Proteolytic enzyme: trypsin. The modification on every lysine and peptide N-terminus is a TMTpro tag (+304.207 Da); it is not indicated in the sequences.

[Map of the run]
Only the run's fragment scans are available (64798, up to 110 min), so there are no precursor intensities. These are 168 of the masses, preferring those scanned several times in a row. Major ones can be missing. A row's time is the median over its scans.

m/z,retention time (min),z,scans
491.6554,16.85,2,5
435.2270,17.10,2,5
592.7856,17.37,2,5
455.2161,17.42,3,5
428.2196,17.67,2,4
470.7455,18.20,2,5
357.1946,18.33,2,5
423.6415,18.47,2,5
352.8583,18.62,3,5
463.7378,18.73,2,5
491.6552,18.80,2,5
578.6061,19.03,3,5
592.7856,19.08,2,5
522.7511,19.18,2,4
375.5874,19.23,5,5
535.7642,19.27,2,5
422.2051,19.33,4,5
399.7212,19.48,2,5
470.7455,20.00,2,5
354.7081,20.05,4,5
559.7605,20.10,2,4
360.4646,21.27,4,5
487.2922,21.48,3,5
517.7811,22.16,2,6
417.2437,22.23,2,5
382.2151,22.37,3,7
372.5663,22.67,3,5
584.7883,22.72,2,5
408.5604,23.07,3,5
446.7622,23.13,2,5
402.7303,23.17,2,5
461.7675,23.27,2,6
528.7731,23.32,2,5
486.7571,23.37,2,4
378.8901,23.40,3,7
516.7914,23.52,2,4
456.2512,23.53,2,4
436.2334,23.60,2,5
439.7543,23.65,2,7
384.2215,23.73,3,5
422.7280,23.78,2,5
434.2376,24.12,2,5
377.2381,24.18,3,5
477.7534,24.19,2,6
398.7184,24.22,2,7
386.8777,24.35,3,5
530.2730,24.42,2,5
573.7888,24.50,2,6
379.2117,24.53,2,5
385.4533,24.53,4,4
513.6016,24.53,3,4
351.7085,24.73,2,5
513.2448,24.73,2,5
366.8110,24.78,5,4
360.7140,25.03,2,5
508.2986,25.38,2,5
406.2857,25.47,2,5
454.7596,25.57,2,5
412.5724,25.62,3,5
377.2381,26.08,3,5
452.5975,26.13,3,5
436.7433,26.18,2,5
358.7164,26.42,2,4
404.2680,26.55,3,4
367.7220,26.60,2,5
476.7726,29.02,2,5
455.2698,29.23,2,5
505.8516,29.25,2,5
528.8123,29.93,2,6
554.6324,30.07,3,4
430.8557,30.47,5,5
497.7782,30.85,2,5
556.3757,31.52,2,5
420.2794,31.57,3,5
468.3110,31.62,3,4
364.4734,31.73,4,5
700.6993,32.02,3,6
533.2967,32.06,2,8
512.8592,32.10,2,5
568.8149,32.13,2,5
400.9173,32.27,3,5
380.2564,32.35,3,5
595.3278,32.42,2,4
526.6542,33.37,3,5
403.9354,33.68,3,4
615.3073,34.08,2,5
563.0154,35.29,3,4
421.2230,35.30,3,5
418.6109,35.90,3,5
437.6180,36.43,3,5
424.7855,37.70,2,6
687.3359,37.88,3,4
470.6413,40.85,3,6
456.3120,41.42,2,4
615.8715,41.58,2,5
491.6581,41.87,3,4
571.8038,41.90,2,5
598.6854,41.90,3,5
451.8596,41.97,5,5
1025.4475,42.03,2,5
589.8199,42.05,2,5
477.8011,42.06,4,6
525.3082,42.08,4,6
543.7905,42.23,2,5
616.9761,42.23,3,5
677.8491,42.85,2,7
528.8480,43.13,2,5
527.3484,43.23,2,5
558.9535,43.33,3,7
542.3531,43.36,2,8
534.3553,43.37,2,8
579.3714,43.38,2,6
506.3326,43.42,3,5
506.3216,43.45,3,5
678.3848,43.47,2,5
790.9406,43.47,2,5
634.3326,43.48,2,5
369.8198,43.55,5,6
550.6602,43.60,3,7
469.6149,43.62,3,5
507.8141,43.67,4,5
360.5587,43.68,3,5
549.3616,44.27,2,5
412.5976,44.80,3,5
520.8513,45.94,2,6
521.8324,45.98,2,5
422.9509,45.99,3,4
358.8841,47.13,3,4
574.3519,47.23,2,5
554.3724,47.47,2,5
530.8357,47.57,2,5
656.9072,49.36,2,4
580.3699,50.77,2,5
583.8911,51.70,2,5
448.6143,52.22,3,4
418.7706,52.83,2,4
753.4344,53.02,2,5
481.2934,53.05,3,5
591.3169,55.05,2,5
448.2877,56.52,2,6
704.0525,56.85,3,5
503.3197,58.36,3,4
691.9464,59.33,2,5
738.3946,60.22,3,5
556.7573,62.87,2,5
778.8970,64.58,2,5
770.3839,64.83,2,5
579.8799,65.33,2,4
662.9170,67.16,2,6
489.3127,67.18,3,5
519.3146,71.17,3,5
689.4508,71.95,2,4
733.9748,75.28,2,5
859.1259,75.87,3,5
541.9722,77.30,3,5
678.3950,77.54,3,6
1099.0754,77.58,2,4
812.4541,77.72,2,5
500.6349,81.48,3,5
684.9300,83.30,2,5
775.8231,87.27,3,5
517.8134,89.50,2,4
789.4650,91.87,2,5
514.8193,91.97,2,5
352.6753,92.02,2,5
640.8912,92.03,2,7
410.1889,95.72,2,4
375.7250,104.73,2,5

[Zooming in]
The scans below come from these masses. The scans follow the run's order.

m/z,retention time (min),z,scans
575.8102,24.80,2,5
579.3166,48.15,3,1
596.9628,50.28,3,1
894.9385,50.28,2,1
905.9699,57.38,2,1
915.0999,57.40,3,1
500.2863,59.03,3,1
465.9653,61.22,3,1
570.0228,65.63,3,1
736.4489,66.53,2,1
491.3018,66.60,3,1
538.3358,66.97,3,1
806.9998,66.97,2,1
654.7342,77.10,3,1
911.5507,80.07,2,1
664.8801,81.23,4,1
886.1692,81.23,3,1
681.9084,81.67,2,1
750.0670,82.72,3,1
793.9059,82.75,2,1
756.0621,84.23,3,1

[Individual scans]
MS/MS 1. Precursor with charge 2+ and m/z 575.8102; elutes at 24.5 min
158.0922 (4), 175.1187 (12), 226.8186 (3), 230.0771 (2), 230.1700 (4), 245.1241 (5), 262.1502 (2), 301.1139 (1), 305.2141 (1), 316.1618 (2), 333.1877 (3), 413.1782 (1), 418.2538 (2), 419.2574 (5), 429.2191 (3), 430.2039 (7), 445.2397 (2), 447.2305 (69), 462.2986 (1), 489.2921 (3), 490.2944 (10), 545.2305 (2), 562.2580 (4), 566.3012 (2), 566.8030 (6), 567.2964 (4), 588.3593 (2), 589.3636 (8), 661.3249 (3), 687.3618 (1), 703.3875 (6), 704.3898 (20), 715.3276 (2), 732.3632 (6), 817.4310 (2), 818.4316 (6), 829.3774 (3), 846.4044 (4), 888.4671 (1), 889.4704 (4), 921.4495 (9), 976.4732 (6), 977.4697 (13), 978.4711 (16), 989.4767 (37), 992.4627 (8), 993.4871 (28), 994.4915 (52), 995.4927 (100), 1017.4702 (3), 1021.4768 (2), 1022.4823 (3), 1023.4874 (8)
Likeliest peptide: NAVDNASR
Certainty: very strong
Competing matches: n/a
Peak identities:
158.0922 4 y1-NH3+
175.1187 12 y1+
226.8186 3 n/a
230.0771 2 n/a
230.1700 4 n/a
245.1241 5 y2-NH3+
262.1502 2 y2+
301.1139 1 internal-DNA
305.2141 1 tag ion
316.1618 2 y3-NH3+
333.1877 3 y3+
413.1782 1 n/a
418.2538 2 n/a
419.2574 5 b1+
429.2191 3 y4-H2O+
430.2039 7 y4-NH3+
445.2397 2 n/a
447.2305 69 y4+
462.2986 1 a2+
489.2921 3 n/a
490.2944 10 b2+
545.2305 2 y5-NH3+
562.2580 4 y5+
566.3012 2 n/a
566.8030 6 parent-H2O++
567.2964 4 parent-NH3++
588.3593 2 n/a
589.3636 8 b3+
661.3249 3 y6+
687.3618 1 b4-NH3+
703.3875 6 n/a
704.3898 20 b4+
715.3276 2 n/a
732.3632 6 y7+
817.4310 2 n/a
818.4316 6 b5+
829.3774 3 n/a
846.4044 4 n/a
888.4671 1 n/a
889.4704 4 b6+
921.4495 9 n/a
976.4732 6 n/a
977.4697 13 n/a
978.4711 16 n/a
989.4767 37 n/a
992.4627 8 n/a
993.4871 28 n/a
994.4915 52 n/a
995.4927 100 n/a
1017.4702 3 n/a
1021.4768 2 n/a
1022.4823 3 n/a
1023.4874 8 n/a

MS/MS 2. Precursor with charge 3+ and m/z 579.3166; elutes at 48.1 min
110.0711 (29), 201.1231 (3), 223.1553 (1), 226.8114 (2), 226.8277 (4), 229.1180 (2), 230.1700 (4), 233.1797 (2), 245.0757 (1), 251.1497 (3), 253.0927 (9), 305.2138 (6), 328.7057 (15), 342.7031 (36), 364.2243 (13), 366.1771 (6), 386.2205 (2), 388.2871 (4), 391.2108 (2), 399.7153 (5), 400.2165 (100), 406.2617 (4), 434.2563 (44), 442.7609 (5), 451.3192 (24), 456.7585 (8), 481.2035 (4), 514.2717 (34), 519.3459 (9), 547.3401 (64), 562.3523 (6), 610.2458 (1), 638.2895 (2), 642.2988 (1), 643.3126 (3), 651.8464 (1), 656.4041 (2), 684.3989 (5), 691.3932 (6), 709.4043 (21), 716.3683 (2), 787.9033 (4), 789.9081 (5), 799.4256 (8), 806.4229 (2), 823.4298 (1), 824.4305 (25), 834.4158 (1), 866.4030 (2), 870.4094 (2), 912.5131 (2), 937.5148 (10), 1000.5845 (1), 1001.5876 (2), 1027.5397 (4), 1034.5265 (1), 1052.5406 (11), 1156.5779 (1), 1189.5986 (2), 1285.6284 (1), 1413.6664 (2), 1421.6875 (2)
Likeliest peptide: EIHDLDEEK
Certainty: very strong
Competing matches: n/a
Peak identities:
110.0711 29 imm. H
201.1231 3 internal-DL-CO
223.1553 1 internal-IH-CO
226.8114 2 n/a
226.8277 4 n/a
229.1180 2 internal-DL
230.1700 4 n/a
233.1797 2 n/a
245.0757 1 internal-DE
251.1497 3 internal-IH
253.0927 9 internal-HD
305.2138 6 tag ion
328.7057 15 n/a
342.7031 36 b3++
364.2243 13 n/a
366.1771 6 internal-IHD
386.2205 2 n/a
388.2871 4 n/a
391.2108 2 b4-H2O++
399.7153 5 n/a
400.2165 100 b4++
406.2617 4 a1+
434.2563 44 b1+
442.7609 5 n/a
451.3192 24 y1+
456.7585 8 b5++
481.2035 4 internal-HDLD
514.2717 34 b6++
519.3459 9 a2+
547.3401 64 b2+
562.3523 6 y2-H2O+
610.2458 1 n/a
638.2895 2 n/a
642.2988 1 n/a
643.3126 3 b8++
651.8464 1 y8++
656.4041 2 a3+
684.3989 5 b3+
691.3932 6 y3-H2O+
709.4043 21 y3+
716.3683 2 n/a
787.9033 4 n/a
789.9081 5 n/a
799.4256 8 b4+
806.4229 2 y4-H2O+
823.4298 1 n/a
824.4305 25 y4+
834.4158 1 n/a
866.4030 2 n/a
870.4094 2 n/a
912.5131 2 b5+
937.5148 10 y5+
1000.5845 1 n/a
1001.5876 2 n/a
1027.5397 4 b6+
1034.5265 1 y6-H2O+
1052.5406 11 y6+
1156.5779 1 b7+
1189.5986 2 y7+
1285.6284 1 b8+
1413.6664 2 n/a
1421.6875 2 n/a

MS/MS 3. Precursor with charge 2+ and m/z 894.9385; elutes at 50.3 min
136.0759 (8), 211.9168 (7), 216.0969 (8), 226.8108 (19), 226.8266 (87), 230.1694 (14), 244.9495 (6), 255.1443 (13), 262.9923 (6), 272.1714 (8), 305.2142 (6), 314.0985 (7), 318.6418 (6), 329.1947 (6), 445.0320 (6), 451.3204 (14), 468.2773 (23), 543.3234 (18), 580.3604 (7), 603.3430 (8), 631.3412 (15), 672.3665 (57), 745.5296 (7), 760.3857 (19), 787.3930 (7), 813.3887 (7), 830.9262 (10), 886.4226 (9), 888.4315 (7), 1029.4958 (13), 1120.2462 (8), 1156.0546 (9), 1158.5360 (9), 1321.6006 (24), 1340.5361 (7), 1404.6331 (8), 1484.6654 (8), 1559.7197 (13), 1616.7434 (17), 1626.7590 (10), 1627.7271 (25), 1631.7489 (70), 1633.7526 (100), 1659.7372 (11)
Likeliest peptide: YYEQNDESALPR
Certainty: very strong
Competing matches: n/a
Peak identities:
136.0759 8 imm. Y
211.9168 7 n/a
216.0969 8 n/a
226.8108 19 n/a
226.8266 87 n/a
230.1694 14 n/a
244.9495 6 n/a
255.1443 13 y2-NH3+
262.9923 6 n/a
272.1714 8 y2+
305.2142 6 tag ion
314.0985 7 n/a
318.6418 6 n/a
329.1947 6 n/a
445.0320 6 n/a
451.3204 14 n/a
468.2773 23 b1+
543.3234 18 y5+
580.3604 7 n/a
603.3430 8 a2+
631.3412 15 b2+
672.3665 57 y6+
745.5296 7 n/a
760.3857 19 b3+
787.3930 7 y7+
813.3887 7 n/a
830.9262 10 n/a
886.4226 9 parent-NH3++
888.4315 7 n/a
1029.4958 13 y9+
1120.2462 8 n/a
1156.0546 9 n/a
1158.5360 9 y10+
1321.6006 24 y11+
1340.5361 7 n/a
1404.6331 8 b9+
1484.6654 8 n/a
1559.7197 13 n/a
1616.7434 17 n/a
1626.7590 10 n/a
1627.7271 25 n/a
1631.7489 70 n/a
1633.7526 100 n/a
1659.7372 11 n/a

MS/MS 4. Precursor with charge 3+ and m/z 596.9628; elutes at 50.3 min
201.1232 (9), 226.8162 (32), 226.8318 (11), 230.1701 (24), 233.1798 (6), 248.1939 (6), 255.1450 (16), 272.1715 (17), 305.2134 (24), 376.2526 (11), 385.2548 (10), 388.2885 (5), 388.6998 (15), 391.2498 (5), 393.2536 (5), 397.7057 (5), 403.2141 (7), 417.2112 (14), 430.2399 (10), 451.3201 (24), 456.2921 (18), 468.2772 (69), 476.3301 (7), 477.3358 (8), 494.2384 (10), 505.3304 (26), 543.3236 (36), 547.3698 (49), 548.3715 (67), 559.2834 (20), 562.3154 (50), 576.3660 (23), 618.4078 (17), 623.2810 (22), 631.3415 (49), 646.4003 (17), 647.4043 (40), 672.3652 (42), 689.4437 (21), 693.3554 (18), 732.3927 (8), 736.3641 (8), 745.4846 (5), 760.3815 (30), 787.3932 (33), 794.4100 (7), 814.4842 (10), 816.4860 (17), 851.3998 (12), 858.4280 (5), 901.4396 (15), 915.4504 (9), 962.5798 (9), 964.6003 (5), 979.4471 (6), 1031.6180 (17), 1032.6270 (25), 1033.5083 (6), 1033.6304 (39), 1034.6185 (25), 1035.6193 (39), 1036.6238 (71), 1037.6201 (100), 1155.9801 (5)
Same neutral mass as scan 3, at another charge and at about the same time. Recurring here: scan 3's b1+, b2+, b3+, y2+, y5+, y6+ and y7+.
Likeliest peptide: YYEQNDESALPR
Certainty: very strong
Competing matches: n/a
Peak identities:
201.1232 9 n/a
226.8162 32 n/a
226.8318 11 n/a
230.1701 24 n/a
233.1798 6 n/a
248.1939 6 n/a
255.1450 16 y2-NH3+
272.1715 17 y2+
305.2134 24 tag ion
376.2526 11 n/a
385.2548 10 y3+
388.2885 5 n/a
388.6998 15 n/a
391.2498 5 n/a
393.2536 5 n/a
397.7057 5 n/a
403.2141 7 n/a
417.2112 14 n/a
430.2399 10 n/a
451.3201 24 n/a
456.2921 18 y4+
468.2772 69 b1+
476.3301 7 n/a
477.3358 8 n/a
494.2384 10 n/a
505.3304 26 n/a
543.3236 36 y5+
547.3698 49 n/a
548.3715 67 n/a
559.2834 20 n/a
562.3154 50 n/a
576.3660 23 n/a
618.4078 17 n/a
623.2810 22 n/a
631.3415 49 b2+
646.4003 17 n/a
647.4043 40 n/a
672.3652 42 y6+
689.4437 21 n/a
693.3554 18 n/a
732.3927 8 a3+
736.3641 8 n/a
745.4846 5 n/a
760.3815 30 b3+
787.3932 33 y7+
794.4100 7 n/a
814.4842 10 n/a
816.4860 17 n/a
851.3998 12 n/a
858.4280 5 n/a
901.4396 15 y8+
915.4504 9 n/a
962.5798 9 n/a
964.6003 5 n/a
979.4471 6 n/a
1031.6180 17 n/a
1032.6270 25 n/a
1033.5083 6 n/a
1033.6304 39 n/a
1034.6185 25 n/a
1035.6193 39 n/a
1036.6238 71 n/a
1037.6201 100 n/a
1155.9801 5 n/a

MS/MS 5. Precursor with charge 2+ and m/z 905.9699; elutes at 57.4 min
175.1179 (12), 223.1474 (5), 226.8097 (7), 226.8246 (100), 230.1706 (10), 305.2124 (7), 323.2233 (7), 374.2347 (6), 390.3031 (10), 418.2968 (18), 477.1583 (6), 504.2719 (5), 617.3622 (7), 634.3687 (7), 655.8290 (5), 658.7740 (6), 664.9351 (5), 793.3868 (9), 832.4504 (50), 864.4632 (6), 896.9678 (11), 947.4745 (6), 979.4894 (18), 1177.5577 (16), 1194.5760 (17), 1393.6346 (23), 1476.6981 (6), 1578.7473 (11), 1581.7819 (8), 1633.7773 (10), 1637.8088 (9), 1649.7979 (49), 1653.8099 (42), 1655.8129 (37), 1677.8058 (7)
Likeliest peptide: LSETEDSQITLDR
Certainty: very strong
Competing matches: n/a
Peak identities:
175.1179 12 y1+
223.1474 5 n/a
226.8097 7 n/a
226.8246 100 n/a
230.1706 10 n/a
305.2124 7 tag ion
323.2233 7 n/a
374.2347 6 n/a
390.3031 10 a1+
418.2968 18 b1+
477.1583 6 n/a
504.2719 5 y4+
617.3622 7 y5+
634.3687 7 b3+
655.8290 5 n/a
658.7740 6 n/a
664.9351 5 n/a
793.3868 9 n/a
832.4504 50 y7+
864.4632 6 b5+
896.9678 11 parent-H2O++
947.4745 6 y8+
979.4894 18 b6+
1177.5577 16 y10+
1194.5760 17 b8+
1393.6346 23 y12+
1476.6981 6 n/a
1578.7473 11 n/a
1581.7819 8 n/a
1633.7773 10 n/a
1637.8088 9 n/a
1649.7979 49 n/a
1653.8099 42 n/a
1655.8129 37 n/a
1677.8058 7 n/a

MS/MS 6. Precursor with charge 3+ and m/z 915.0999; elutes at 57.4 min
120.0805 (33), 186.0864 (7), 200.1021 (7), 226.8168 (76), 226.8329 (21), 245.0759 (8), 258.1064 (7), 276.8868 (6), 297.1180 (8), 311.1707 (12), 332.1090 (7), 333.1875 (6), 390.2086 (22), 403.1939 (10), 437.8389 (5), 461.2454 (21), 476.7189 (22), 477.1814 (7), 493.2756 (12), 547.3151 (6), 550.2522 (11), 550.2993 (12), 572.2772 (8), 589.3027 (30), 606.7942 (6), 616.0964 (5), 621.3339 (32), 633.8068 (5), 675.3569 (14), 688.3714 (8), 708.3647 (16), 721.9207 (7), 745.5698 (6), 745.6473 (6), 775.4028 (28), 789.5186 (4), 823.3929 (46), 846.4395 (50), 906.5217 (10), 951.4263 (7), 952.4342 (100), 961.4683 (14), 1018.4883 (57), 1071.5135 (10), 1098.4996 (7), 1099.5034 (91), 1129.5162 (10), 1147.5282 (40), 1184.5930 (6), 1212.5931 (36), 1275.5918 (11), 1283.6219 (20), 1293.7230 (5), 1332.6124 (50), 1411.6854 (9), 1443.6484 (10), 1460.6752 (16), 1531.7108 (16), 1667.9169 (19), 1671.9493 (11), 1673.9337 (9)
Likeliest peptide: GMGASDEFIAQGQEGDASVQAGGTR
Certainty: very strong
Competing matches: n/a
Peak identities:
120.0805 33 imm. F
186.0864 7 internal-QG
200.1021 7 internal-AQ
226.8168 76 n/a
226.8329 21 n/a
245.0759 8 internal-DE
258.1064 7 internal-QE
276.8868 6 n/a
297.1180 8 n/a
311.1707 12 n/a
332.1090 7 internal-SDE
333.1875 6 y3+
390.2086 22 y4+
403.1939 10 n/a
437.8389 5 n/a
461.2454 21 y5+
476.7189 22 n/a
477.1814 7 n/a
493.2756 12 b2+
547.3151 6 n/a
550.2522 11 n/a
550.2993 12 b3+
572.2772 8 y6-NH3+
589.3027 30 y6+
606.7942 6 n/a
616.0964 5 n/a
621.3339 32 b4+
633.8068 5 n/a
675.3569 14 n/a
688.3714 8 y7+
708.3647 16 b5+
721.9207 7 n/a
745.5698 6 n/a
745.6473 6 n/a
775.4028 28 y8+
789.5186 4 n/a
823.3929 46 b6+
846.4395 50 y9+
906.5217 10 n/a
951.4263 7 n/a
952.4342 100 b7+
961.4683 14 y10+
1018.4883 57 y11+
1071.5135 10 a8+
1098.4996 7 n/a
1099.5034 91 b8+
1129.5162 10 y12-H2O+
1147.5282 40 y12+
1184.5930 6 a9+
1212.5931 36 b9+
1275.5918 11 y13+
1283.6219 20 b10+
1293.7230 5 n/a
1332.6124 50 y14+
1411.6854 9 b11+
1443.6484 10 y15-NH3+
1460.6752 16 y15+
1531.7108 16 y16+
1667.9169 19 n/a
1671.9493 11 n/a
1673.9337 9 n/a

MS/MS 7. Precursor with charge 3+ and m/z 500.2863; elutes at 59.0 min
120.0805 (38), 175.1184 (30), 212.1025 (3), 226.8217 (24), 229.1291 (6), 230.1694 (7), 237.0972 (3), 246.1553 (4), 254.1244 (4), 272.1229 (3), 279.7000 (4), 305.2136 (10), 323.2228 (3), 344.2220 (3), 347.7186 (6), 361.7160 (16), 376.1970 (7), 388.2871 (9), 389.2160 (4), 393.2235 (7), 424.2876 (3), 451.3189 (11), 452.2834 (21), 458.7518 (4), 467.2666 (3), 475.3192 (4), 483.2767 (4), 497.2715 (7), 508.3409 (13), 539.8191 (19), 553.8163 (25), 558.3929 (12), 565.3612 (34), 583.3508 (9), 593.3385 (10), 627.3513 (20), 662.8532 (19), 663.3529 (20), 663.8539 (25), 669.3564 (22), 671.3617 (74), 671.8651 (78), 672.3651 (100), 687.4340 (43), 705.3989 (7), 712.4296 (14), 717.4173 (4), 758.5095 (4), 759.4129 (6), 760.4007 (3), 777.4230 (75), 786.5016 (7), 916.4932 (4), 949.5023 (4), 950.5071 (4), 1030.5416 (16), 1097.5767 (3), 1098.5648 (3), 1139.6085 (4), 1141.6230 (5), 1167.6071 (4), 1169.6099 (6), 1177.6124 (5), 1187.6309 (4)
Likeliest peptide: FNRPSSLFAR
Certainty: very strong
Competing matches: n/a
Peak identities:
120.0805 38 imm. F
175.1184 30 y1+
212.1025 3 n/a
226.8217 24 n/a
229.1291 6 y2-NH3+
230.1694 7 n/a
237.0972 3 n/a
246.1553 4 y2+
254.1244 4 n/a
272.1229 3 internal-PSS
279.7000 4 n/a
305.2136 10 tag ion
323.2228 3 n/a
344.2220 3 n/a
347.7186 6 n/a
361.7160 16 b3++
376.1970 7 y3-NH3+
388.2871 9 n/a
389.2160 4 y7++
393.2235 7 y3+
424.2876 3 a1+
451.3189 11 n/a
452.2834 21 b1+
458.7518 4 y8-NH3++
467.2666 3 y8++
475.3192 4 n/a
483.2767 4 n/a
497.2715 7 b6++
508.3409 13 n/a
539.8191 19 n/a
553.8163 25 b7++
558.3929 12 n/a
565.3612 34 n/a
583.3508 9 n/a
593.3385 10 y5+
627.3513 20 b8++
662.8532 19 n/a
663.3529 20 n/a
663.8539 25 n/a
669.3564 22 n/a
671.3617 74 n/a
671.8651 78 n/a
672.3651 100 n/a
687.4340 43 n/a
705.3989 7 b3-NH3+
712.4296 14 n/a
717.4173 4 n/a
758.5095 4 n/a
759.4129 6 y7-H2O+
760.4007 3 y7-NH3+
777.4230 75 y7+
786.5016 7 n/a
916.4932 4 y8-NH3+
949.5023 4 n/a
950.5071 4 n/a
1030.5416 16 y9-NH3+
1097.5767 3 n/a
1098.5648 3 n/a
1139.6085 4 n/a
1141.6230 5 n/a
1167.6071 4 n/a
1169.6099 6 n/a
1177.6124 5 n/a
1187.6309 4 n/a

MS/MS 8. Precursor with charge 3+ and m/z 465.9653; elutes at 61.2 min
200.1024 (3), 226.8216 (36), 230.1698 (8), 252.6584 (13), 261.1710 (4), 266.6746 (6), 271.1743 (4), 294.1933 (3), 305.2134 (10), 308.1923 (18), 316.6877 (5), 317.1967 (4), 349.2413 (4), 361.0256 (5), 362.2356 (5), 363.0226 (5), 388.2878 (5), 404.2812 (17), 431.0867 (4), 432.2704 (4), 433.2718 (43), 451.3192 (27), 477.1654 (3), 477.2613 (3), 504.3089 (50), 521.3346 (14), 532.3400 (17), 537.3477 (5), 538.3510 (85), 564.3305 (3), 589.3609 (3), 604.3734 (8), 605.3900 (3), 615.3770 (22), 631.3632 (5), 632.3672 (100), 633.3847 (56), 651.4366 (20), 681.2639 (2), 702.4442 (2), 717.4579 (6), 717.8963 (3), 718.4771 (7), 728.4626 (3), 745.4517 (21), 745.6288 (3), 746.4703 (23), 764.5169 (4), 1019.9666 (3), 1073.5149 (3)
Likeliest peptide: GAAQLLSK
Certainty: very strong
Competing matches: n/a
Peak identities:
200.1024 3 internal-AQ
226.8216 36 n/a
230.1698 8 n/a
252.6584 13 n/a
261.1710 4 n/a
266.6746 6 n/a
271.1743 4 n/a
294.1933 3 n/a
305.2134 10 tag ion
308.1923 18 n/a
316.6877 5 n/a
317.1967 4 n/a
349.2413 4 n/a
361.0256 5 n/a
362.2356 5 b1+
363.0226 5 n/a
388.2878 5 n/a
404.2812 17 n/a
431.0867 4 n/a
432.2704 4 n/a
433.2718 43 b2+
451.3192 27 y1+
477.1654 3 n/a
477.2613 3 n/a
504.3089 50 b3+
521.3346 14 n/a
532.3400 17 n/a
537.3477 5 n/a
538.3510 85 y2+
564.3305 3 n/a
589.3609 3 n/a
604.3734 8 a4+
605.3900 3 n/a
615.3770 22 n/a
631.3632 5 n/a
632.3672 100 b4+
633.3847 56 n/a
651.4366 20 y3+
681.2639 2 n/a
702.4442 2 n/a
717.4579 6 a5+
717.8963 3 n/a
718.4771 7 n/a
728.4626 3 n/a
745.4517 21 b5+
745.6288 3 n/a
746.4703 23 n/a
764.5169 4 y4+
1019.9666 3 n/a
1073.5149 3 n/a

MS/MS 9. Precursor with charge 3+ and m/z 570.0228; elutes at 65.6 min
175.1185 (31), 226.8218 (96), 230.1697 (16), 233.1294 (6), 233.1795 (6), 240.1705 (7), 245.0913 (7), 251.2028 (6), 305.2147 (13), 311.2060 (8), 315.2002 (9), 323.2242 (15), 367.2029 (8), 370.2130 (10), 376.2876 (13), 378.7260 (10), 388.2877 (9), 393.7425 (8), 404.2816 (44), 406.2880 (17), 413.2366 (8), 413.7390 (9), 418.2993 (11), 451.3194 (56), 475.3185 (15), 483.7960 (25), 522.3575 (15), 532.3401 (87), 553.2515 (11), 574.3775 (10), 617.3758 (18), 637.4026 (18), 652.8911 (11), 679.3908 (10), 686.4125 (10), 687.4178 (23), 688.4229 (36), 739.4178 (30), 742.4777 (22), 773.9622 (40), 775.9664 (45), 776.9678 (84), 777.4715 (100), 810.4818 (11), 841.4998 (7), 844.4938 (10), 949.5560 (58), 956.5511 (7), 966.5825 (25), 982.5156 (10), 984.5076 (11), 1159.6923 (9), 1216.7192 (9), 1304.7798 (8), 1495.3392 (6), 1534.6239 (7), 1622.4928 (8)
Likeliest peptide: VAGPIPLPTRINR
Certainty: very strong
Competing matches: n/a
Peak identities:
175.1185 31 y1+
226.8218 96 n/a
230.1697 16 n/a
233.1294 6 n/a
233.1795 6 n/a
240.1705 7 n/a
245.0913 7 n/a
251.2028 6 n/a
305.2147 13 tag ion
311.2060 8 n/a
315.2002 9 n/a
323.2242 15 n/a
367.2029 8 n/a
370.2130 10 y6-NH3++
376.2876 13 a1+
378.7260 10 y6++
388.2877 9 n/a
393.7425 8 n/a
404.2816 44 b1+
406.2880 17 n/a
413.2366 8 n/a
413.7390 9 n/a
418.2993 11 n/a
451.3194 56 n/a
475.3185 15 b2+
483.7960 25 y8++
522.3575 15 n/a
532.3401 87 b3+
553.2515 11 n/a
574.3775 10 n/a
617.3758 18 y11++
637.4026 18 n/a
652.8911 11 y12++
679.3908 10 n/a
686.4125 10 n/a
687.4178 23 n/a
688.4229 36 n/a
739.4178 30 y6-NH3+
742.4777 22 b5+
773.9622 40 n/a
775.9664 45 n/a
776.9678 84 n/a
777.4715 100 n/a
810.4818 11 n/a
841.4998 7 n/a
844.4938 10 n/a
949.5560 58 y8-NH3+
956.5511 7 n/a
966.5825 25 y8+
982.5156 10 n/a
984.5076 11 n/a
1159.6923 9 y10-NH3+
1216.7192 9 y11-NH3+
1304.7798 8 y12+
1495.3392 6 n/a
1534.6239 7 n/a
1622.4928 8 n/a

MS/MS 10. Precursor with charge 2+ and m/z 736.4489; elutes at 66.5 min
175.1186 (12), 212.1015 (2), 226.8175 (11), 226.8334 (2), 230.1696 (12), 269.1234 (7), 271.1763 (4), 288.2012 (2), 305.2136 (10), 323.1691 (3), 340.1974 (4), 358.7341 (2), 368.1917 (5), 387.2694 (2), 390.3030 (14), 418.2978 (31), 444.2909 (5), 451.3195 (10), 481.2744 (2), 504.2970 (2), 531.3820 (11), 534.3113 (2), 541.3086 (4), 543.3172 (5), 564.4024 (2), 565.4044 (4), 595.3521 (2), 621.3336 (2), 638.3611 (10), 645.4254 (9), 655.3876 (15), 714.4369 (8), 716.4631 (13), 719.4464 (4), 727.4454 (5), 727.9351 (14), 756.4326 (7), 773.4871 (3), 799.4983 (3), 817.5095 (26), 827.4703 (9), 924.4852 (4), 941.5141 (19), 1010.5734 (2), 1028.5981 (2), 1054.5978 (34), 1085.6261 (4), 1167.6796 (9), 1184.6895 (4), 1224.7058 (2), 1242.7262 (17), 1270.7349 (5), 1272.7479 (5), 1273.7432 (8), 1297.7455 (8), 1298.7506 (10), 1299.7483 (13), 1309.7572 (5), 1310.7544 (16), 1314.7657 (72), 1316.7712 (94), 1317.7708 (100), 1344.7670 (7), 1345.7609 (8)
Likeliest peptide: LLNATPNGVIR
Certainty: very strong
Competing matches: n/a
Peak identities:
175.1186 12 y1+
212.1015 2 n/a
226.8175 11 n/a
226.8334 2 n/a
230.1696 12 n/a
269.1234 7 internal-PNG
271.1763 4 y2-NH3+
288.2012 2 y2+
305.2136 10 tag ion
323.1691 3 n/a
340.1974 4 n/a
358.7341 2 n/a
368.1917 5 internal-PNGV
387.2694 2 y3+
390.3030 14 a1+
418.2978 31 b1+
444.2909 5 y4+
451.3195 10 n/a
481.2744 2 internal-PNGVI
504.2970 2 n/a
531.3820 11 b2+
534.3113 2 n/a
541.3086 4 y5-NH3+
543.3172 5 n/a
564.4024 2 n/a
565.4044 4 n/a
595.3521 2 n/a
621.3336 2 n/a
638.3611 10 y6-NH3+
645.4254 9 b3+
655.3876 15 y6+
714.4369 8 n/a
716.4631 13 b4+
719.4464 4 n/a
727.4454 5 parent-H2O++
727.9351 14 parent-NH3++
756.4326 7 y7+
773.4871 3 n/a
799.4983 3 b5-H2O+
817.5095 26 b5+
827.4703 9 y8+
924.4852 4 y9-NH3+
941.5141 19 y9+
1010.5734 2 n/a
1028.5981 2 b7+
1054.5978 34 y10+
1085.6261 4 b8+
1167.6796 9 n/a
1184.6895 4 b9+
1224.7058 2 n/a
1242.7262 17 n/a
1270.7349 5 n/a
1272.7479 5 n/a
1273.7432 8 n/a
1297.7455 8 n/a
1298.7506 10 n/a
1299.7483 13 n/a
1309.7572 5 n/a
1310.7544 16 n/a
1314.7657 72 n/a
1316.7712 94 n/a
1317.7708 100 n/a
1344.7670 7 n/a
1345.7609 8 n/a

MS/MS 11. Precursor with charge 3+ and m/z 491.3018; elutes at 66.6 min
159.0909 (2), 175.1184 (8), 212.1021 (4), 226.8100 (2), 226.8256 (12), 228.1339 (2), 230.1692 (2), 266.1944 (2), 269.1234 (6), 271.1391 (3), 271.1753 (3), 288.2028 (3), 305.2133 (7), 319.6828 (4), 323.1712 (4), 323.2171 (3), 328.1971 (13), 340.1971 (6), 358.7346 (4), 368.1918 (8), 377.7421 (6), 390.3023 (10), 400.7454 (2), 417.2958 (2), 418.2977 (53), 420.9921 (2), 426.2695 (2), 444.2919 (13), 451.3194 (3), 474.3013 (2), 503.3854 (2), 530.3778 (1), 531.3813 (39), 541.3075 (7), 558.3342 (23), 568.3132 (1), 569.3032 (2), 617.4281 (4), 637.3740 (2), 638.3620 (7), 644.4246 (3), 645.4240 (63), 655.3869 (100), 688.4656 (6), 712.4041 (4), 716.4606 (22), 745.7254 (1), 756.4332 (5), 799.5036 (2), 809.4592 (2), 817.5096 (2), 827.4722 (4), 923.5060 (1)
Same neutral mass as scan 10, at another charge and at about the same time. Recurring here: that scan's b4+, b5+, y1+, y2+, y4+, y6+, y7+ and y8+.
Likeliest peptide: LLNATPNGVIR
Certainty: very strong
Competing matches: n/a
Peak identities:
159.0909 2 n/a
175.1184 8 y1+
212.1021 4 internal-PN
226.8100 2 n/a
226.8256 12 n/a
228.1339 2 internal-LN
230.1692 2 n/a
266.1944 2 n/a
269.1234 6 internal-PNG
271.1391 3 internal-NGV
271.1753 3 y2-NH3+
288.2028 3 y2+
305.2133 7 tag ion
319.6828 4 y6-NH3++
323.1712 4 n/a
323.2171 3 n/a
328.1971 13 y6++
340.1971 6 n/a
358.7346 4 n/a
368.1918 8 internal-PNGV
377.7421 6 n/a
390.3023 10 a1+
400.7454 2 n/a
417.2958 2 n/a
418.2977 53 b1+
420.9921 2 n/a
426.2695 2 n/a
444.2919 13 y4+
451.3194 3 n/a
474.3013 2 n/a
503.3854 2 a2+
530.3778 1 n/a
531.3813 39 b2+
541.3075 7 y5-NH3+
558.3342 23 y5+
568.3132 1 n/a
569.3032 2 n/a
617.4281 4 a3+
637.3740 2 n/a
638.3620 7 y6-NH3+
644.4246 3 n/a
645.4240 63 b3+
655.3869 100 y6+
688.4656 6 a4+
712.4041 4 n/a
716.4606 22 b4+
745.7254 1 n/a
756.4332 5 y7+
799.5036 2 b5-H2O+
809.4592 2 y8-H2O+
817.5096 2 b5+
827.4722 4 y8+
923.5060 1 y9-H2O+

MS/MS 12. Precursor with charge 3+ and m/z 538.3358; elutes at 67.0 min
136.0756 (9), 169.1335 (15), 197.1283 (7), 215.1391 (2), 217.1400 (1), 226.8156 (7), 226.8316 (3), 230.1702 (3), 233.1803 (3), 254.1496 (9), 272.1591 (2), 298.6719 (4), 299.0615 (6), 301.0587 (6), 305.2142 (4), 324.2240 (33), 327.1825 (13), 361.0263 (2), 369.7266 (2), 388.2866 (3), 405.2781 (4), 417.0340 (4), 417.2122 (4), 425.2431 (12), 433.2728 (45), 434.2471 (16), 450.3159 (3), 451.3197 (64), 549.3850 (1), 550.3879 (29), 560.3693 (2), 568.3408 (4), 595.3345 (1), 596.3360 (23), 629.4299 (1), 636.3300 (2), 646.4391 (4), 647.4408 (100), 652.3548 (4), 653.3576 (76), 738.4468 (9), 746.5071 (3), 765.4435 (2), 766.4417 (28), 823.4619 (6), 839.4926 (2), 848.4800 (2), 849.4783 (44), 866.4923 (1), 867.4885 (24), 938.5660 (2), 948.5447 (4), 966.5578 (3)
Likeliest peptide: QYGITVPVK
Certainty: very strong
Competing matches: n/a
Peak identities:
136.0756 9 imm. Y
169.1335 15 internal-VP-CO
197.1283 7 internal-VP
215.1391 2 internal-IT
217.1400 1 n/a
226.8156 7 n/a
226.8316 3 n/a
230.1702 3 n/a
233.1803 3 n/a
254.1496 9 internal-GIT-H2O
272.1591 2 internal-GIT
298.6719 4 n/a
299.0615 6 n/a
301.0587 6 n/a
305.2142 4 tag ion
324.2240 33 y3++
327.1825 13 n/a
361.0263 2 n/a
369.7266 2 n/a
388.2866 3 n/a
405.2781 4 a1+
417.0340 4 n/a
417.2122 4 n/a
425.2431 12 n/a
433.2728 45 b1+
434.2471 16 n/a
450.3159 3 n/a
451.3197 64 y1+
549.3850 1 n/a
550.3879 29 y2+
560.3693 2 n/a
568.3408 4 a2+
595.3345 1 n/a
596.3360 23 b2+
629.4299 1 y3-H2O+
636.3300 2 b3-NH3+
646.4391 4 n/a
647.4408 100 y3+
652.3548 4 n/a
653.3576 76 b3+
738.4468 9 a4+
746.5071 3 y4+
765.4435 2 n/a
766.4417 28 b4+
823.4619 6 n/a
839.4926 2 a5+
848.4800 2 n/a
849.4783 44 b5-H2O+
866.4923 1 n/a
867.4885 24 b5+
938.5660 2 a6+
948.5447 4 b6-H2O+
966.5578 3 b6+

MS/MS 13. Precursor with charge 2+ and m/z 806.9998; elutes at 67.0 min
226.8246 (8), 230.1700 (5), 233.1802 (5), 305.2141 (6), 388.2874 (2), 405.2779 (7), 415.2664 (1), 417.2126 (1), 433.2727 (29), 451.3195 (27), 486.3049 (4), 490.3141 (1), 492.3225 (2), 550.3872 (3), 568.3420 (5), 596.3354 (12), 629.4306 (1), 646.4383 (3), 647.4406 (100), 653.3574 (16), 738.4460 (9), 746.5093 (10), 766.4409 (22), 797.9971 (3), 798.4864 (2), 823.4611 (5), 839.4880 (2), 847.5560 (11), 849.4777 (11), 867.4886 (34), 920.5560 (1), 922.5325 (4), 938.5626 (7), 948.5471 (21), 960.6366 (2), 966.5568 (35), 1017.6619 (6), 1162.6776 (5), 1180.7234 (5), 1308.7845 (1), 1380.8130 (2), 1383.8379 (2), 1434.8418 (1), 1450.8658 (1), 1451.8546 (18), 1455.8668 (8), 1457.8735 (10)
The same neutral mass as scan 12, at another charge and at about the same time. Shared peaks include that scan's b3+, b4+, b5+, b6+, y1+, y2+, y3+ and y4+.
Likeliest peptide: QYGITVPVK
Certainty: very strong
Competing matches: n/a
Peak identities:
226.8246 8 n/a
230.1700 5 n/a
233.1802 5 n/a
305.2141 6 tag ion
388.2874 2 n/a
405.2779 7 a1+
415.2664 1 n/a
417.2126 1 n/a
433.2727 29 b1+
451.3195 27 y1+
486.3049 4 n/a
490.3141 1 n/a
492.3225 2 n/a
550.3872 3 y2+
568.3420 5 a2+
596.3354 12 b2+
629.4306 1 y3-H2O+
646.4383 3 n/a
647.4406 100 y3+
653.3574 16 b3+
738.4460 9 a4+
746.5093 10 y4+
766.4409 22 b4+
797.9971 3 parent-H2O++
798.4864 2 parent-NH3++
823.4611 5 n/a
839.4880 2 a5+
847.5560 11 y5+
849.4777 11 b5-H2O+
867.4886 34 b5+
920.5560 1 n/a
922.5325 4 n/a
938.5626 7 a6+
948.5471 21 b6-H2O+
960.6366 2 y6+
966.5568 35 b6+
1017.6619 6 y7+
1162.6776 5 b8+
1180.7234 5 y8+
1308.7845 1 n/a
1380.8130 2 n/a
1383.8379 2 n/a
1434.8418 1 n/a
1450.8658 1 n/a
1451.8546 18 n/a
1455.8668 8 n/a
1457.8735 10 n/a

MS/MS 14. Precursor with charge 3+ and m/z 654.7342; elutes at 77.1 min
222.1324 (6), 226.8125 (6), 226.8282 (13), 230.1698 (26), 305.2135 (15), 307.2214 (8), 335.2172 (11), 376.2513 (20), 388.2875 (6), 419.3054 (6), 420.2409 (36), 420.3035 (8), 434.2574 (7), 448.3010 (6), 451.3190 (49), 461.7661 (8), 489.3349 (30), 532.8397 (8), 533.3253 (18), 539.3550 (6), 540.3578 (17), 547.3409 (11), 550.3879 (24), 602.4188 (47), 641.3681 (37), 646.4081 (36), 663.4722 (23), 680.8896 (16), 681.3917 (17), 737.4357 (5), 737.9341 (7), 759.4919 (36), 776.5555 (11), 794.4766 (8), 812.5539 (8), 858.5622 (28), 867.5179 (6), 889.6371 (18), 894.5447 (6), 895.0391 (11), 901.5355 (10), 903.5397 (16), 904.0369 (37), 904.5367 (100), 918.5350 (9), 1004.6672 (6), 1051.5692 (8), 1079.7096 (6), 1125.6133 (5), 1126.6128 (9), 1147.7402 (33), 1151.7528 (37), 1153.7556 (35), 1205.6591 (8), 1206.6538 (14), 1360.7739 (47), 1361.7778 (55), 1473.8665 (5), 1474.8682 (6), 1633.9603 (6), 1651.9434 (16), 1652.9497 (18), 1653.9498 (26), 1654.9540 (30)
Likeliest peptide: ALLPLVEEKADR
Certainty: very strong
Competing matches: n/a
Peak identities:
222.1324 6 n/a
226.8125 6 n/a
226.8282 13 n/a
230.1698 26 n/a
305.2135 15 tag ion
307.2214 8 n/a
335.2172 11 n/a
376.2513 20 b1+
388.2875 6 n/a
419.3054 6 n/a
420.2409 36 n/a
420.3035 8 n/a
434.2574 7 n/a
448.3010 6 n/a
451.3190 49 n/a
461.7661 8 y5++
489.3349 30 b2+
532.8397 8 n/a
533.3253 18 n/a
539.3550 6 n/a
540.3578 17 n/a
547.3409 11 n/a
550.3879 24 n/a
602.4188 47 b3+
641.3681 37 n/a
646.4081 36 n/a
663.4722 23 n/a
680.8896 16 y9++
681.3917 17 y9++ iso1
737.4357 5 y10++
737.9341 7 y10++ iso1
759.4919 36 n/a
776.5555 11 n/a
794.4766 8 n/a
812.5539 8 b5+
858.5622 28 n/a
867.5179 6 n/a
889.6371 18 n/a
894.5447 6 b11++
895.0391 11 b11++ iso1
901.5355 10 n/a
903.5397 16 n/a
904.0369 37 n/a
904.5367 100 n/a
918.5350 9 n/a
1004.6672 6 n/a
1051.5692 8 y6+
1079.7096 6 n/a
1125.6133 5 n/a
1126.6128 9 n/a
1147.7402 33 n/a
1151.7528 37 n/a
1153.7556 35 n/a
1205.6591 8 n/a
1206.6538 14 n/a
1360.7739 47 y9+
1361.7778 55 y9+ iso1
1473.8665 5 y10+
1474.8682 6 y10+ iso1
1633.9603 6 n/a
1651.9434 16 n/a
1652.9497 18 n/a
1653.9498 26 n/a
1654.9540 30 n/a

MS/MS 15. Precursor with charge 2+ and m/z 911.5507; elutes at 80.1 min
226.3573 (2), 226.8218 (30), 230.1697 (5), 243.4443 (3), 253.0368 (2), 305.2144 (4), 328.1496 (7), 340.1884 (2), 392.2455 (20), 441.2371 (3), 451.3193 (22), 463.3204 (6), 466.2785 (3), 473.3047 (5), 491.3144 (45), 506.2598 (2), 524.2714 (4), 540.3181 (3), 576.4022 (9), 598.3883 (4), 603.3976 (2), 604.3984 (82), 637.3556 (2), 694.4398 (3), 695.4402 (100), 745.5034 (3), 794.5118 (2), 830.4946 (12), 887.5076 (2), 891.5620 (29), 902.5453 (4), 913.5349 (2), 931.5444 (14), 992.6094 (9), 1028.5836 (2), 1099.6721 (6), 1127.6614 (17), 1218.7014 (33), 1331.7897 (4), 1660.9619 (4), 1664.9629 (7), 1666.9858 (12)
Likeliest peptide: SVLPETPVPFK
Certainty: very strong
Competing matches: n/a
Peak identities:
226.3573 2 n/a
226.8218 30 n/a
230.1697 5 n/a
243.4443 3 n/a
253.0368 2 n/a
305.2144 4 tag ion
328.1496 7 internal-PET
340.1884 2 internal-LPE
392.2455 20 b1+
441.2371 3 internal-LPET
451.3193 22 y1+
463.3204 6 a2+
466.2785 3 n/a
473.3047 5 b2-H2O+
491.3144 45 b2+
506.2598 2 n/a
524.2714 4 internal-PETPV
540.3181 3 n/a
576.4022 9 a3+
598.3883 4 y2+
603.3976 2 n/a
604.3984 82 b3+
637.3556 2 n/a
694.4398 3 n/a
695.4402 100 y3+
745.5034 3 n/a
794.5118 2 y4+
830.4946 12 b5+
887.5076 2 n/a
891.5620 29 y5+
902.5453 4 parent-H2O++
913.5349 2 b6-H2O+
931.5444 14 b6+
992.6094 9 y6+
1028.5836 2 n/a
1099.6721 6 a8+
1127.6614 17 b8+
1218.7014 33 y8+
1331.7897 4 y9+
1660.9619 4 n/a
1664.9629 7 n/a
1666.9858 12 n/a

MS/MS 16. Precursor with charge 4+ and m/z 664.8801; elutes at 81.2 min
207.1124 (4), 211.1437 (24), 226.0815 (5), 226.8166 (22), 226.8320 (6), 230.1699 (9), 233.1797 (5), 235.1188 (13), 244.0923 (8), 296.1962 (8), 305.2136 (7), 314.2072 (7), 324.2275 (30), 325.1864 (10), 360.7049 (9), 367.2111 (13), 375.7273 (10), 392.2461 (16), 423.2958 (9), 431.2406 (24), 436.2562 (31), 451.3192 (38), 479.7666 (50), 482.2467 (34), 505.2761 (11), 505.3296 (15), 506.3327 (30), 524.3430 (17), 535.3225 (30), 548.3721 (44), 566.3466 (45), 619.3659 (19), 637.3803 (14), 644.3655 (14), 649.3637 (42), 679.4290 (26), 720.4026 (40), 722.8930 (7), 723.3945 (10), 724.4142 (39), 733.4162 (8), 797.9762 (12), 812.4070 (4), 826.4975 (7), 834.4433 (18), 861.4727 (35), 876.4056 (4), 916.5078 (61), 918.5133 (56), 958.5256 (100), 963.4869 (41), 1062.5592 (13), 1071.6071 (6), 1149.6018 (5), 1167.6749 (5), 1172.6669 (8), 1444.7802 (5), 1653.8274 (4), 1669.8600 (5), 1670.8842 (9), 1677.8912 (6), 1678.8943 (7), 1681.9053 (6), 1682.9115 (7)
Likeliest peptide: MVNANEVPLIVTIPHSGEK
Certainty: very strong
Competing matches: n/a
Peak identities:
207.1124 4 n/a
211.1437 24 internal-PL
226.0815 5 internal-NE-H2O
226.8166 22 n/a
226.8320 6 n/a
230.1699 9 n/a
233.1797 5 n/a
235.1188 13 internal-PH
244.0923 8 internal-NE
296.1962 8 internal-IVT-H2O
305.2136 7 tag ion
314.2072 7 internal-IVT
324.2275 30 internal-PLI
325.1864 10 n/a
360.7049 9 n/a
367.2111 13 n/a
375.7273 10 n/a
392.2461 16 n/a
423.2958 9 internal-VPLI
431.2406 24 y5++
436.2562 31 b1+
451.3192 38 y1+
479.7666 50 y6++
482.2467 34 n/a
505.2761 11 n/a
505.3296 15 n/a
506.3327 30 n/a
524.3430 17 internal-PLIVT
535.3225 30 b2+
548.3721 44 n/a
566.3466 45 n/a
619.3659 19 y3-H2O+
637.3803 14 y3+
644.3655 14 n/a
649.3637 42 b3+
679.4290 26 n/a
720.4026 40 b4+
722.8930 7 n/a
723.3945 10 n/a
724.4142 39 y4+
733.4162 8 n/a
797.9762 12 y12++
812.4070 4 n/a
826.4975 7 n/a
834.4433 18 b5+
861.4727 35 y5+
876.4056 4 n/a
916.5078 61 n/a
918.5133 56 n/a
958.5256 100 y6+
963.4869 41 b6+
1062.5592 13 b7+
1071.6071 6 y7+
1149.6018 5 n/a
1167.6749 5 n/a
1172.6669 8 y8+
1444.7802 5 n/a
1653.8274 4 n/a
1669.8600 5 n/a
1670.8842 9 n/a
1677.8912 6 n/a
1678.8943 7 n/a
1681.9053 6 n/a
1682.9115 7 n/a

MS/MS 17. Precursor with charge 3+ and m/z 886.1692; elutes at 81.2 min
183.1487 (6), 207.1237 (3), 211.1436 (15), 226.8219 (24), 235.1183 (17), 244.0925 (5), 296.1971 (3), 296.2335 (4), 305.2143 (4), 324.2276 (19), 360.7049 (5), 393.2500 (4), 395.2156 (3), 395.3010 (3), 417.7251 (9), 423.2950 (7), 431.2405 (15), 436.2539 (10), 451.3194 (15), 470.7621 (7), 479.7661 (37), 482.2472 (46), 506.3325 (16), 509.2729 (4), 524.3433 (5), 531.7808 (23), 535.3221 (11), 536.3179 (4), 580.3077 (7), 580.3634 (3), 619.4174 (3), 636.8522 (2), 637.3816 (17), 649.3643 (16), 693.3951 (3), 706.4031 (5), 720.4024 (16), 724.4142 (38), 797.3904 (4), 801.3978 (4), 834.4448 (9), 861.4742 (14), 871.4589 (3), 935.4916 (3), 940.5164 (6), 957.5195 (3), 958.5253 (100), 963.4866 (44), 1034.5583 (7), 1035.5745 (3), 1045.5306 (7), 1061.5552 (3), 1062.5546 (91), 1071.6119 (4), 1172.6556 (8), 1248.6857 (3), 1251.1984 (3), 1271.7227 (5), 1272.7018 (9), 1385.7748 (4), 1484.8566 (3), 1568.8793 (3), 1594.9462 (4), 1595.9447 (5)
The same neutral mass as scan 16, in a different charge state and at about the same time. Recurring here: scan 16's y3+, y4+, y5+, y5++, y6+, y6++, y7+ and y8+.
Likeliest peptide: MVNANEVPLIVTIPHSGEK
Certainty: very strong
Competing matches: n/a
Peak identities:
183.1487 6 internal-PL-CO
207.1237 3 internal-PH-CO
211.1436 15 internal-PL
226.8219 24 n/a
235.1183 17 internal-PH
244.0925 5 internal-NE
296.1971 3 n/a
296.2335 4 n/a
305.2143 4 tag ion
324.2276 19 internal-PLI
360.7049 5 n/a
393.2500 4 n/a
395.2156 3 n/a
395.3010 3 n/a
417.7251 9 n/a
423.2950 7 internal-VPLI
431.2405 15 y5++
436.2539 10 b1+
451.3194 15 y1+
470.7621 7 y6-H2O++
479.7661 37 y6++
482.2472 46 n/a
506.3325 16 n/a
509.2729 4 n/a
524.3433 5 internal-PLIVT
531.7808 23 n/a
535.3221 11 b2+
536.3179 4 n/a
580.3077 7 n/a
580.3634 3 y2+
619.4174 3 n/a
636.8522 2 n/a
637.3816 17 y3+
649.3643 16 b3+
693.3951 3 n/a
706.4031 5 y4-H2O+
720.4024 16 b4+
724.4142 38 y4+
797.3904 4 n/a
801.3978 4 n/a
834.4448 9 b5+
861.4742 14 y5+
871.4589 3 n/a
935.4916 3 a6+
940.5164 6 y6-H2O+
957.5195 3 n/a
958.5253 100 y6+
963.4866 44 b6+
1034.5583 7 a7+
1035.5745 3 n/a
1045.5306 7 b7-NH3+
1061.5552 3 n/a
1062.5546 91 b7+
1071.6119 4 y7+
1172.6556 8 y8+
1248.6857 3 n/a
1251.1984 3 n/a
1271.7227 5 y9+
1272.7018 9 b9+
1385.7748 4 b10+
1484.8566 3 n/a
1568.8793 3 n/a
1594.9462 4 y12+
1595.9447 5 y12+ iso1

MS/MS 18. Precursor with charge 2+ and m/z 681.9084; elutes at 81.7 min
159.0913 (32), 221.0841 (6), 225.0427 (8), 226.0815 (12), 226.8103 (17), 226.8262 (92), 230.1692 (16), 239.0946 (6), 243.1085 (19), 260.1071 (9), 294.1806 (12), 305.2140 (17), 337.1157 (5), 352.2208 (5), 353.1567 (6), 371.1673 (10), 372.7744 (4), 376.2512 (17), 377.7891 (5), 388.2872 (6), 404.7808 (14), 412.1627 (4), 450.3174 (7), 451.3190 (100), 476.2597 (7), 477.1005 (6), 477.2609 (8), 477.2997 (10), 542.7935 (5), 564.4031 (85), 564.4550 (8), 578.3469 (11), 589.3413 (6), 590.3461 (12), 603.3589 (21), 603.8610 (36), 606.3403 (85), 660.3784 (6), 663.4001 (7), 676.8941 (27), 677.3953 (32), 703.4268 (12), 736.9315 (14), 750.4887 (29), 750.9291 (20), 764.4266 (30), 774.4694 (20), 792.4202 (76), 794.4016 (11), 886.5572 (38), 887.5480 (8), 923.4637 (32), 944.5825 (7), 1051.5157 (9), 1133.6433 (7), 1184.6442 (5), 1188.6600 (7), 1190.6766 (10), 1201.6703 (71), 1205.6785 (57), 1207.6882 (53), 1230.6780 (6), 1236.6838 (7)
Likeliest peptide: GDLIAIGMIR
Certainty: strong
Competing matches: n/a
Peak identities:
159.0913 32 n/a
221.0841 6 n/a
225.0427 8 n/a
226.0815 12 n/a
226.8103 17 n/a
226.8262 92 n/a
230.1692 16 n/a
239.0946 6 n/a
243.1085 19 n/a
260.1071 9 n/a
294.1806 12 n/a
305.2140 17 tag ion
337.1157 5 n/a
352.2208 5 n/a
353.1567 6 n/a
371.1673 10 n/a
372.7744 4 n/a
376.2512 17 n/a
377.7891 5 n/a
388.2872 6 n/a
404.7808 14 n/a
412.1627 4 n/a
450.3174 7 n/a
451.3190 100 n/a
476.2597 7 y4+
477.1005 6 n/a
477.2609 8 b2+
477.2997 10 n/a
542.7935 5 n/a
564.4031 85 n/a
564.4550 8 n/a
578.3469 11 n/a
589.3413 6 y5+
590.3461 12 b3+
603.3589 21 n/a
603.8610 36 n/a
606.3403 85 n/a
660.3784 6 y6+
663.4001 7 n/a
676.8941 27 n/a
677.3953 32 n/a
703.4268 12 b4+
736.9315 14 n/a
750.4887 29 n/a
750.9291 20 n/a
764.4266 30 n/a
774.4694 20 b5+
792.4202 76 n/a
794.4016 11 n/a
886.5572 38 y8+
887.5480 8 b6+
923.4637 32 n/a
944.5825 7 b7+
1051.5157 9 n/a
1133.6433 7 n/a
1184.6442 5 n/a
1188.6600 7 n/a
1190.6766 10 n/a
1201.6703 71 n/a
1205.6785 57 n/a
1207.6882 53 n/a
1230.6780 6 n/a
1236.6838 7 n/a
Probable co-eluting peptide: ATEWMQNQWLK, charge 3, m/z 681.70; its peaks: y1+ = 451.3190, b2+ = 477.2997, y2+ = 564.4031, b3+ = 606.3403, b4+ = 792.4202, b5+ = 923.4637, b6+ = 1051.5157

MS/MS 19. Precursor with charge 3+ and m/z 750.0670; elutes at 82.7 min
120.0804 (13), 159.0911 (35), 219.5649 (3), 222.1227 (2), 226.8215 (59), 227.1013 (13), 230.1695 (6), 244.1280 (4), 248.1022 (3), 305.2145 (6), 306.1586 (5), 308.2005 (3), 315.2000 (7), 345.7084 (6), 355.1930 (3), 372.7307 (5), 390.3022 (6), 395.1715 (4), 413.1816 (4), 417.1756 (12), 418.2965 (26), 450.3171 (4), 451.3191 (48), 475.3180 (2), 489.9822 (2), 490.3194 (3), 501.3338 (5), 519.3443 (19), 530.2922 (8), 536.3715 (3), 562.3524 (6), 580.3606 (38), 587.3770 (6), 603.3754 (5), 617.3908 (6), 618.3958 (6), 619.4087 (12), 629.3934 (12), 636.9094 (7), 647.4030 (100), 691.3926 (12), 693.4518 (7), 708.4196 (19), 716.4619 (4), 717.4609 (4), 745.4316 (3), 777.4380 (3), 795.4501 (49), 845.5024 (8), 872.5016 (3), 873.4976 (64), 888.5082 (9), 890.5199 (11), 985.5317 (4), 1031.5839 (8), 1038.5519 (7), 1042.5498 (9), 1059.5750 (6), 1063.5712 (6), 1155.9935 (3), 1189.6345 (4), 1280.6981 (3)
Likeliest peptide: LTQPEWFGW[Trp->Kynurenin]SQEK
Certainty: strong
Competing matches: n/a
Peak identities:
120.0804 13 imm. F
159.0911 35 imm. W
219.5649 3 n/a
222.1227 2 n/a
226.8215 59 n/a
227.1013 13 internal-PE
230.1695 6 n/a
244.1280 4 n/a
248.1022 3 internal-GW[Trp->Kynurenin]
305.2145 6 tag ion
306.1586 5 n/a
308.2005 3 n/a
315.2000 7 n/a
345.7084 6 y3-H2O++
355.1930 3 n/a
372.7307 5 n/a
390.3022 6 a1+
395.1715 4 internal-FGW[Trp->Kynurenin]
413.1816 4 internal-PEW
417.1756 12 n/a
418.2965 26 b1+
450.3171 4 n/a
451.3191 48 y1+
475.3180 2 n/a
489.9822 2 n/a
490.3194 3 n/a
501.3338 5 b2-H2O+
519.3443 19 b2+
530.2922 8 n/a
536.3715 3 n/a
562.3524 6 y2-H2O+
580.3606 38 y2+
587.3770 6 n/a
603.3754 5 n/a
617.3908 6 n/a
618.3958 6 n/a
619.4087 12 a3+
629.3934 12 b3-H2O+
636.9094 7 n/a
647.4030 100 b3+
691.3926 12 y3-NH3+
693.4518 7 n/a
708.4196 19 y3+
716.4619 4 n/a
717.4609 4 n/a
745.4316 3 n/a
777.4380 3 y4-H2O+
795.4501 49 y4+
845.5024 8 a5+
872.5016 3 n/a
873.4976 64 b5+
888.5082 9 n/a
890.5199 11 n/a
985.5317 4 y5+
1031.5839 8 a6+
1038.5519 7 n/a
1042.5498 9 y6+
1059.5750 6 b6+
1063.5712 6 n/a
1155.9935 3 n/a
1189.6345 4 n/a
1280.6981 3 n/a

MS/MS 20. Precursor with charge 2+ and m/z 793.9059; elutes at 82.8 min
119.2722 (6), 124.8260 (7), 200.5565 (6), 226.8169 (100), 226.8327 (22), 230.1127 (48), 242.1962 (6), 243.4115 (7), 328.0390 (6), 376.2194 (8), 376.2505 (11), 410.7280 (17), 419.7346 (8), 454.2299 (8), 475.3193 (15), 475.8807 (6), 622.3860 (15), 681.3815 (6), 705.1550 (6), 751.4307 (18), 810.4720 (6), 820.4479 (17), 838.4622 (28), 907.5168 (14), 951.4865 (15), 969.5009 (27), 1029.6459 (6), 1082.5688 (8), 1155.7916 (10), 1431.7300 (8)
Likeliest peptide: AVFESMLSSTPN
Certainty: very strong
Competing matches: n/a
Peak identities:
119.2722 6 n/a
124.8260 7 n/a
200.5565 6 n/a
226.8169 100 n/a
226.8327 22 n/a
230.1127 48 y2+
242.1962 6 n/a
243.4115 7 n/a
328.0390 6 n/a
376.2194 8 n/a
376.2505 11 b1+
410.7280 17 n/a
419.7346 8 n/a
454.2299 8 n/a
475.3193 15 b2+
475.8807 6 n/a
622.3860 15 b3+
681.3815 6 n/a
705.1550 6 n/a
751.4307 18 b4+
810.4720 6 n/a
820.4479 17 b5-H2O+
838.4622 28 b5+
907.5168 14 n/a
951.4865 15 b6-H2O+
969.5009 27 b6+
1029.6459 6 n/a
1082.5688 8 n/a
1155.7916 10 n/a
1431.7300 8 n/a

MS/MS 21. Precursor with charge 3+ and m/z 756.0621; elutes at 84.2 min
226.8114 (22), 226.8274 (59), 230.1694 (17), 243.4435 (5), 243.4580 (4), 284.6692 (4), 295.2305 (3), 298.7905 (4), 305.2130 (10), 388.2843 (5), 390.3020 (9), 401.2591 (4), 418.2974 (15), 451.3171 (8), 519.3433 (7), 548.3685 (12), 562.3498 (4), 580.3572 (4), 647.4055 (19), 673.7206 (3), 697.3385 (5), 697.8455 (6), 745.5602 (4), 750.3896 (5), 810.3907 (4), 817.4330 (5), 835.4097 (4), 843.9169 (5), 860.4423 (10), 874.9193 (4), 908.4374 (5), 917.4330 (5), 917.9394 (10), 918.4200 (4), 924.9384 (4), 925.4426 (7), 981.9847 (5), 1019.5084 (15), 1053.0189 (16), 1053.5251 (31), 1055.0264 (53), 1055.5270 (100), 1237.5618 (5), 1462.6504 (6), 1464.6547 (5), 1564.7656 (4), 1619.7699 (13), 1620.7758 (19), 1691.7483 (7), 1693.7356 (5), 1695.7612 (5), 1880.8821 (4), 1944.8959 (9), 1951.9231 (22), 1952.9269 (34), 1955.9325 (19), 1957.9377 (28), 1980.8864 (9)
Likeliest peptide: LTQPEWFGWSQEK + a sodium ion in place of a proton (+21.982 Da) (site open)
Certainty: very weak
Competing matches: n/a
Peak identities:
226.8114 22 n/a
226.8274 59 n/a
230.1694 17 n/a
243.4435 5 n/a
243.4580 4 n/a
284.6692 4 n/a
295.2305 3 n/a
298.7905 4 n/a
305.2130 10 tag ion
388.2843 5 n/a
390.3020 9 a1+
401.2591 4 n/a
418.2974 15 b1+
451.3171 8 y1+
519.3433 7 b2+
548.3685 12 n/a
562.3498 4 n/a
580.3572 4 n/a
647.4055 19 b3+
673.7206 3 n/a
697.3385 5 y8++
697.8455 6 y8++ iso1
745.5602 4 n/a
750.3896 5 parent-NH3+++
810.3907 4 y10++
817.4330 5 y4+
835.4097 4 n/a
843.9169 5 n/a
860.4423 10 n/a
874.9193 4 n/a
908.4374 5 n/a
917.4330 5 n/a
917.9394 10 n/a
918.4200 4 n/a
924.9384 4 y12++
925.4426 7 y12++ iso1
981.9847 5 n/a
1019.5084 15 n/a
1053.0189 16 n/a
1053.5251 31 n/a
1055.0264 53 n/a
1055.5270 100 n/a
1237.5618 5 n/a
1462.6504 6 n/a
1464.6547 5 n/a
1564.7656 4 n/a
1619.7699 13 y10+
1620.7758 19 y10+ iso1
1691.7483 7 n/a
1693.7356 5 n/a
1695.7612 5 n/a
1880.8821 4 n/a
1944.8959 9 n/a
1951.9231 22 n/a
1952.9269 34 n/a
1955.9325 19 n/a
1957.9377 28 n/a
1980.8864 9 n/a

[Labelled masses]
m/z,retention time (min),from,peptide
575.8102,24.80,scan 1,NAVDNASR
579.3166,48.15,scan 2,EIHDLDEEK
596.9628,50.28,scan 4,YYEQNDESALPR
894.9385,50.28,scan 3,YYEQNDESALPR
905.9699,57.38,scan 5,LSETEDSQITLDR
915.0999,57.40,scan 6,GMGASDEFIAQGQEGDASVQAGGTR
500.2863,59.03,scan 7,FNRPSSLFAR
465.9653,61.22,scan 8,GAAQLLSK
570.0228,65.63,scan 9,VAGPIPLPTRINR
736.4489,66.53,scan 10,LLNATPNGVIR
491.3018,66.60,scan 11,LLNATPNGVIR
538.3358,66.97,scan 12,QYGITVPVK
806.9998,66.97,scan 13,QYGITVPVK
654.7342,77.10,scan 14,ALLPLVEEKADR
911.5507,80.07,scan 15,SVLPETPVPFK
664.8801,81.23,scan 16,MVNANEVPLIVTIPHSGEK
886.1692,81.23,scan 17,MVNANEVPLIVTIPHSGEK
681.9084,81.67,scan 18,GDLIAIGMIR
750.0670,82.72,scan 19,LTQPEWFGW[Trp->Kynurenin]SQEK
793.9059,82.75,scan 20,AVFESMLSSTPN
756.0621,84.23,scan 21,"LTQPEWFGWSQEK and a sodium ion in place of a proton (+21.982 Da), position not fixed by the fragments (only a guess)"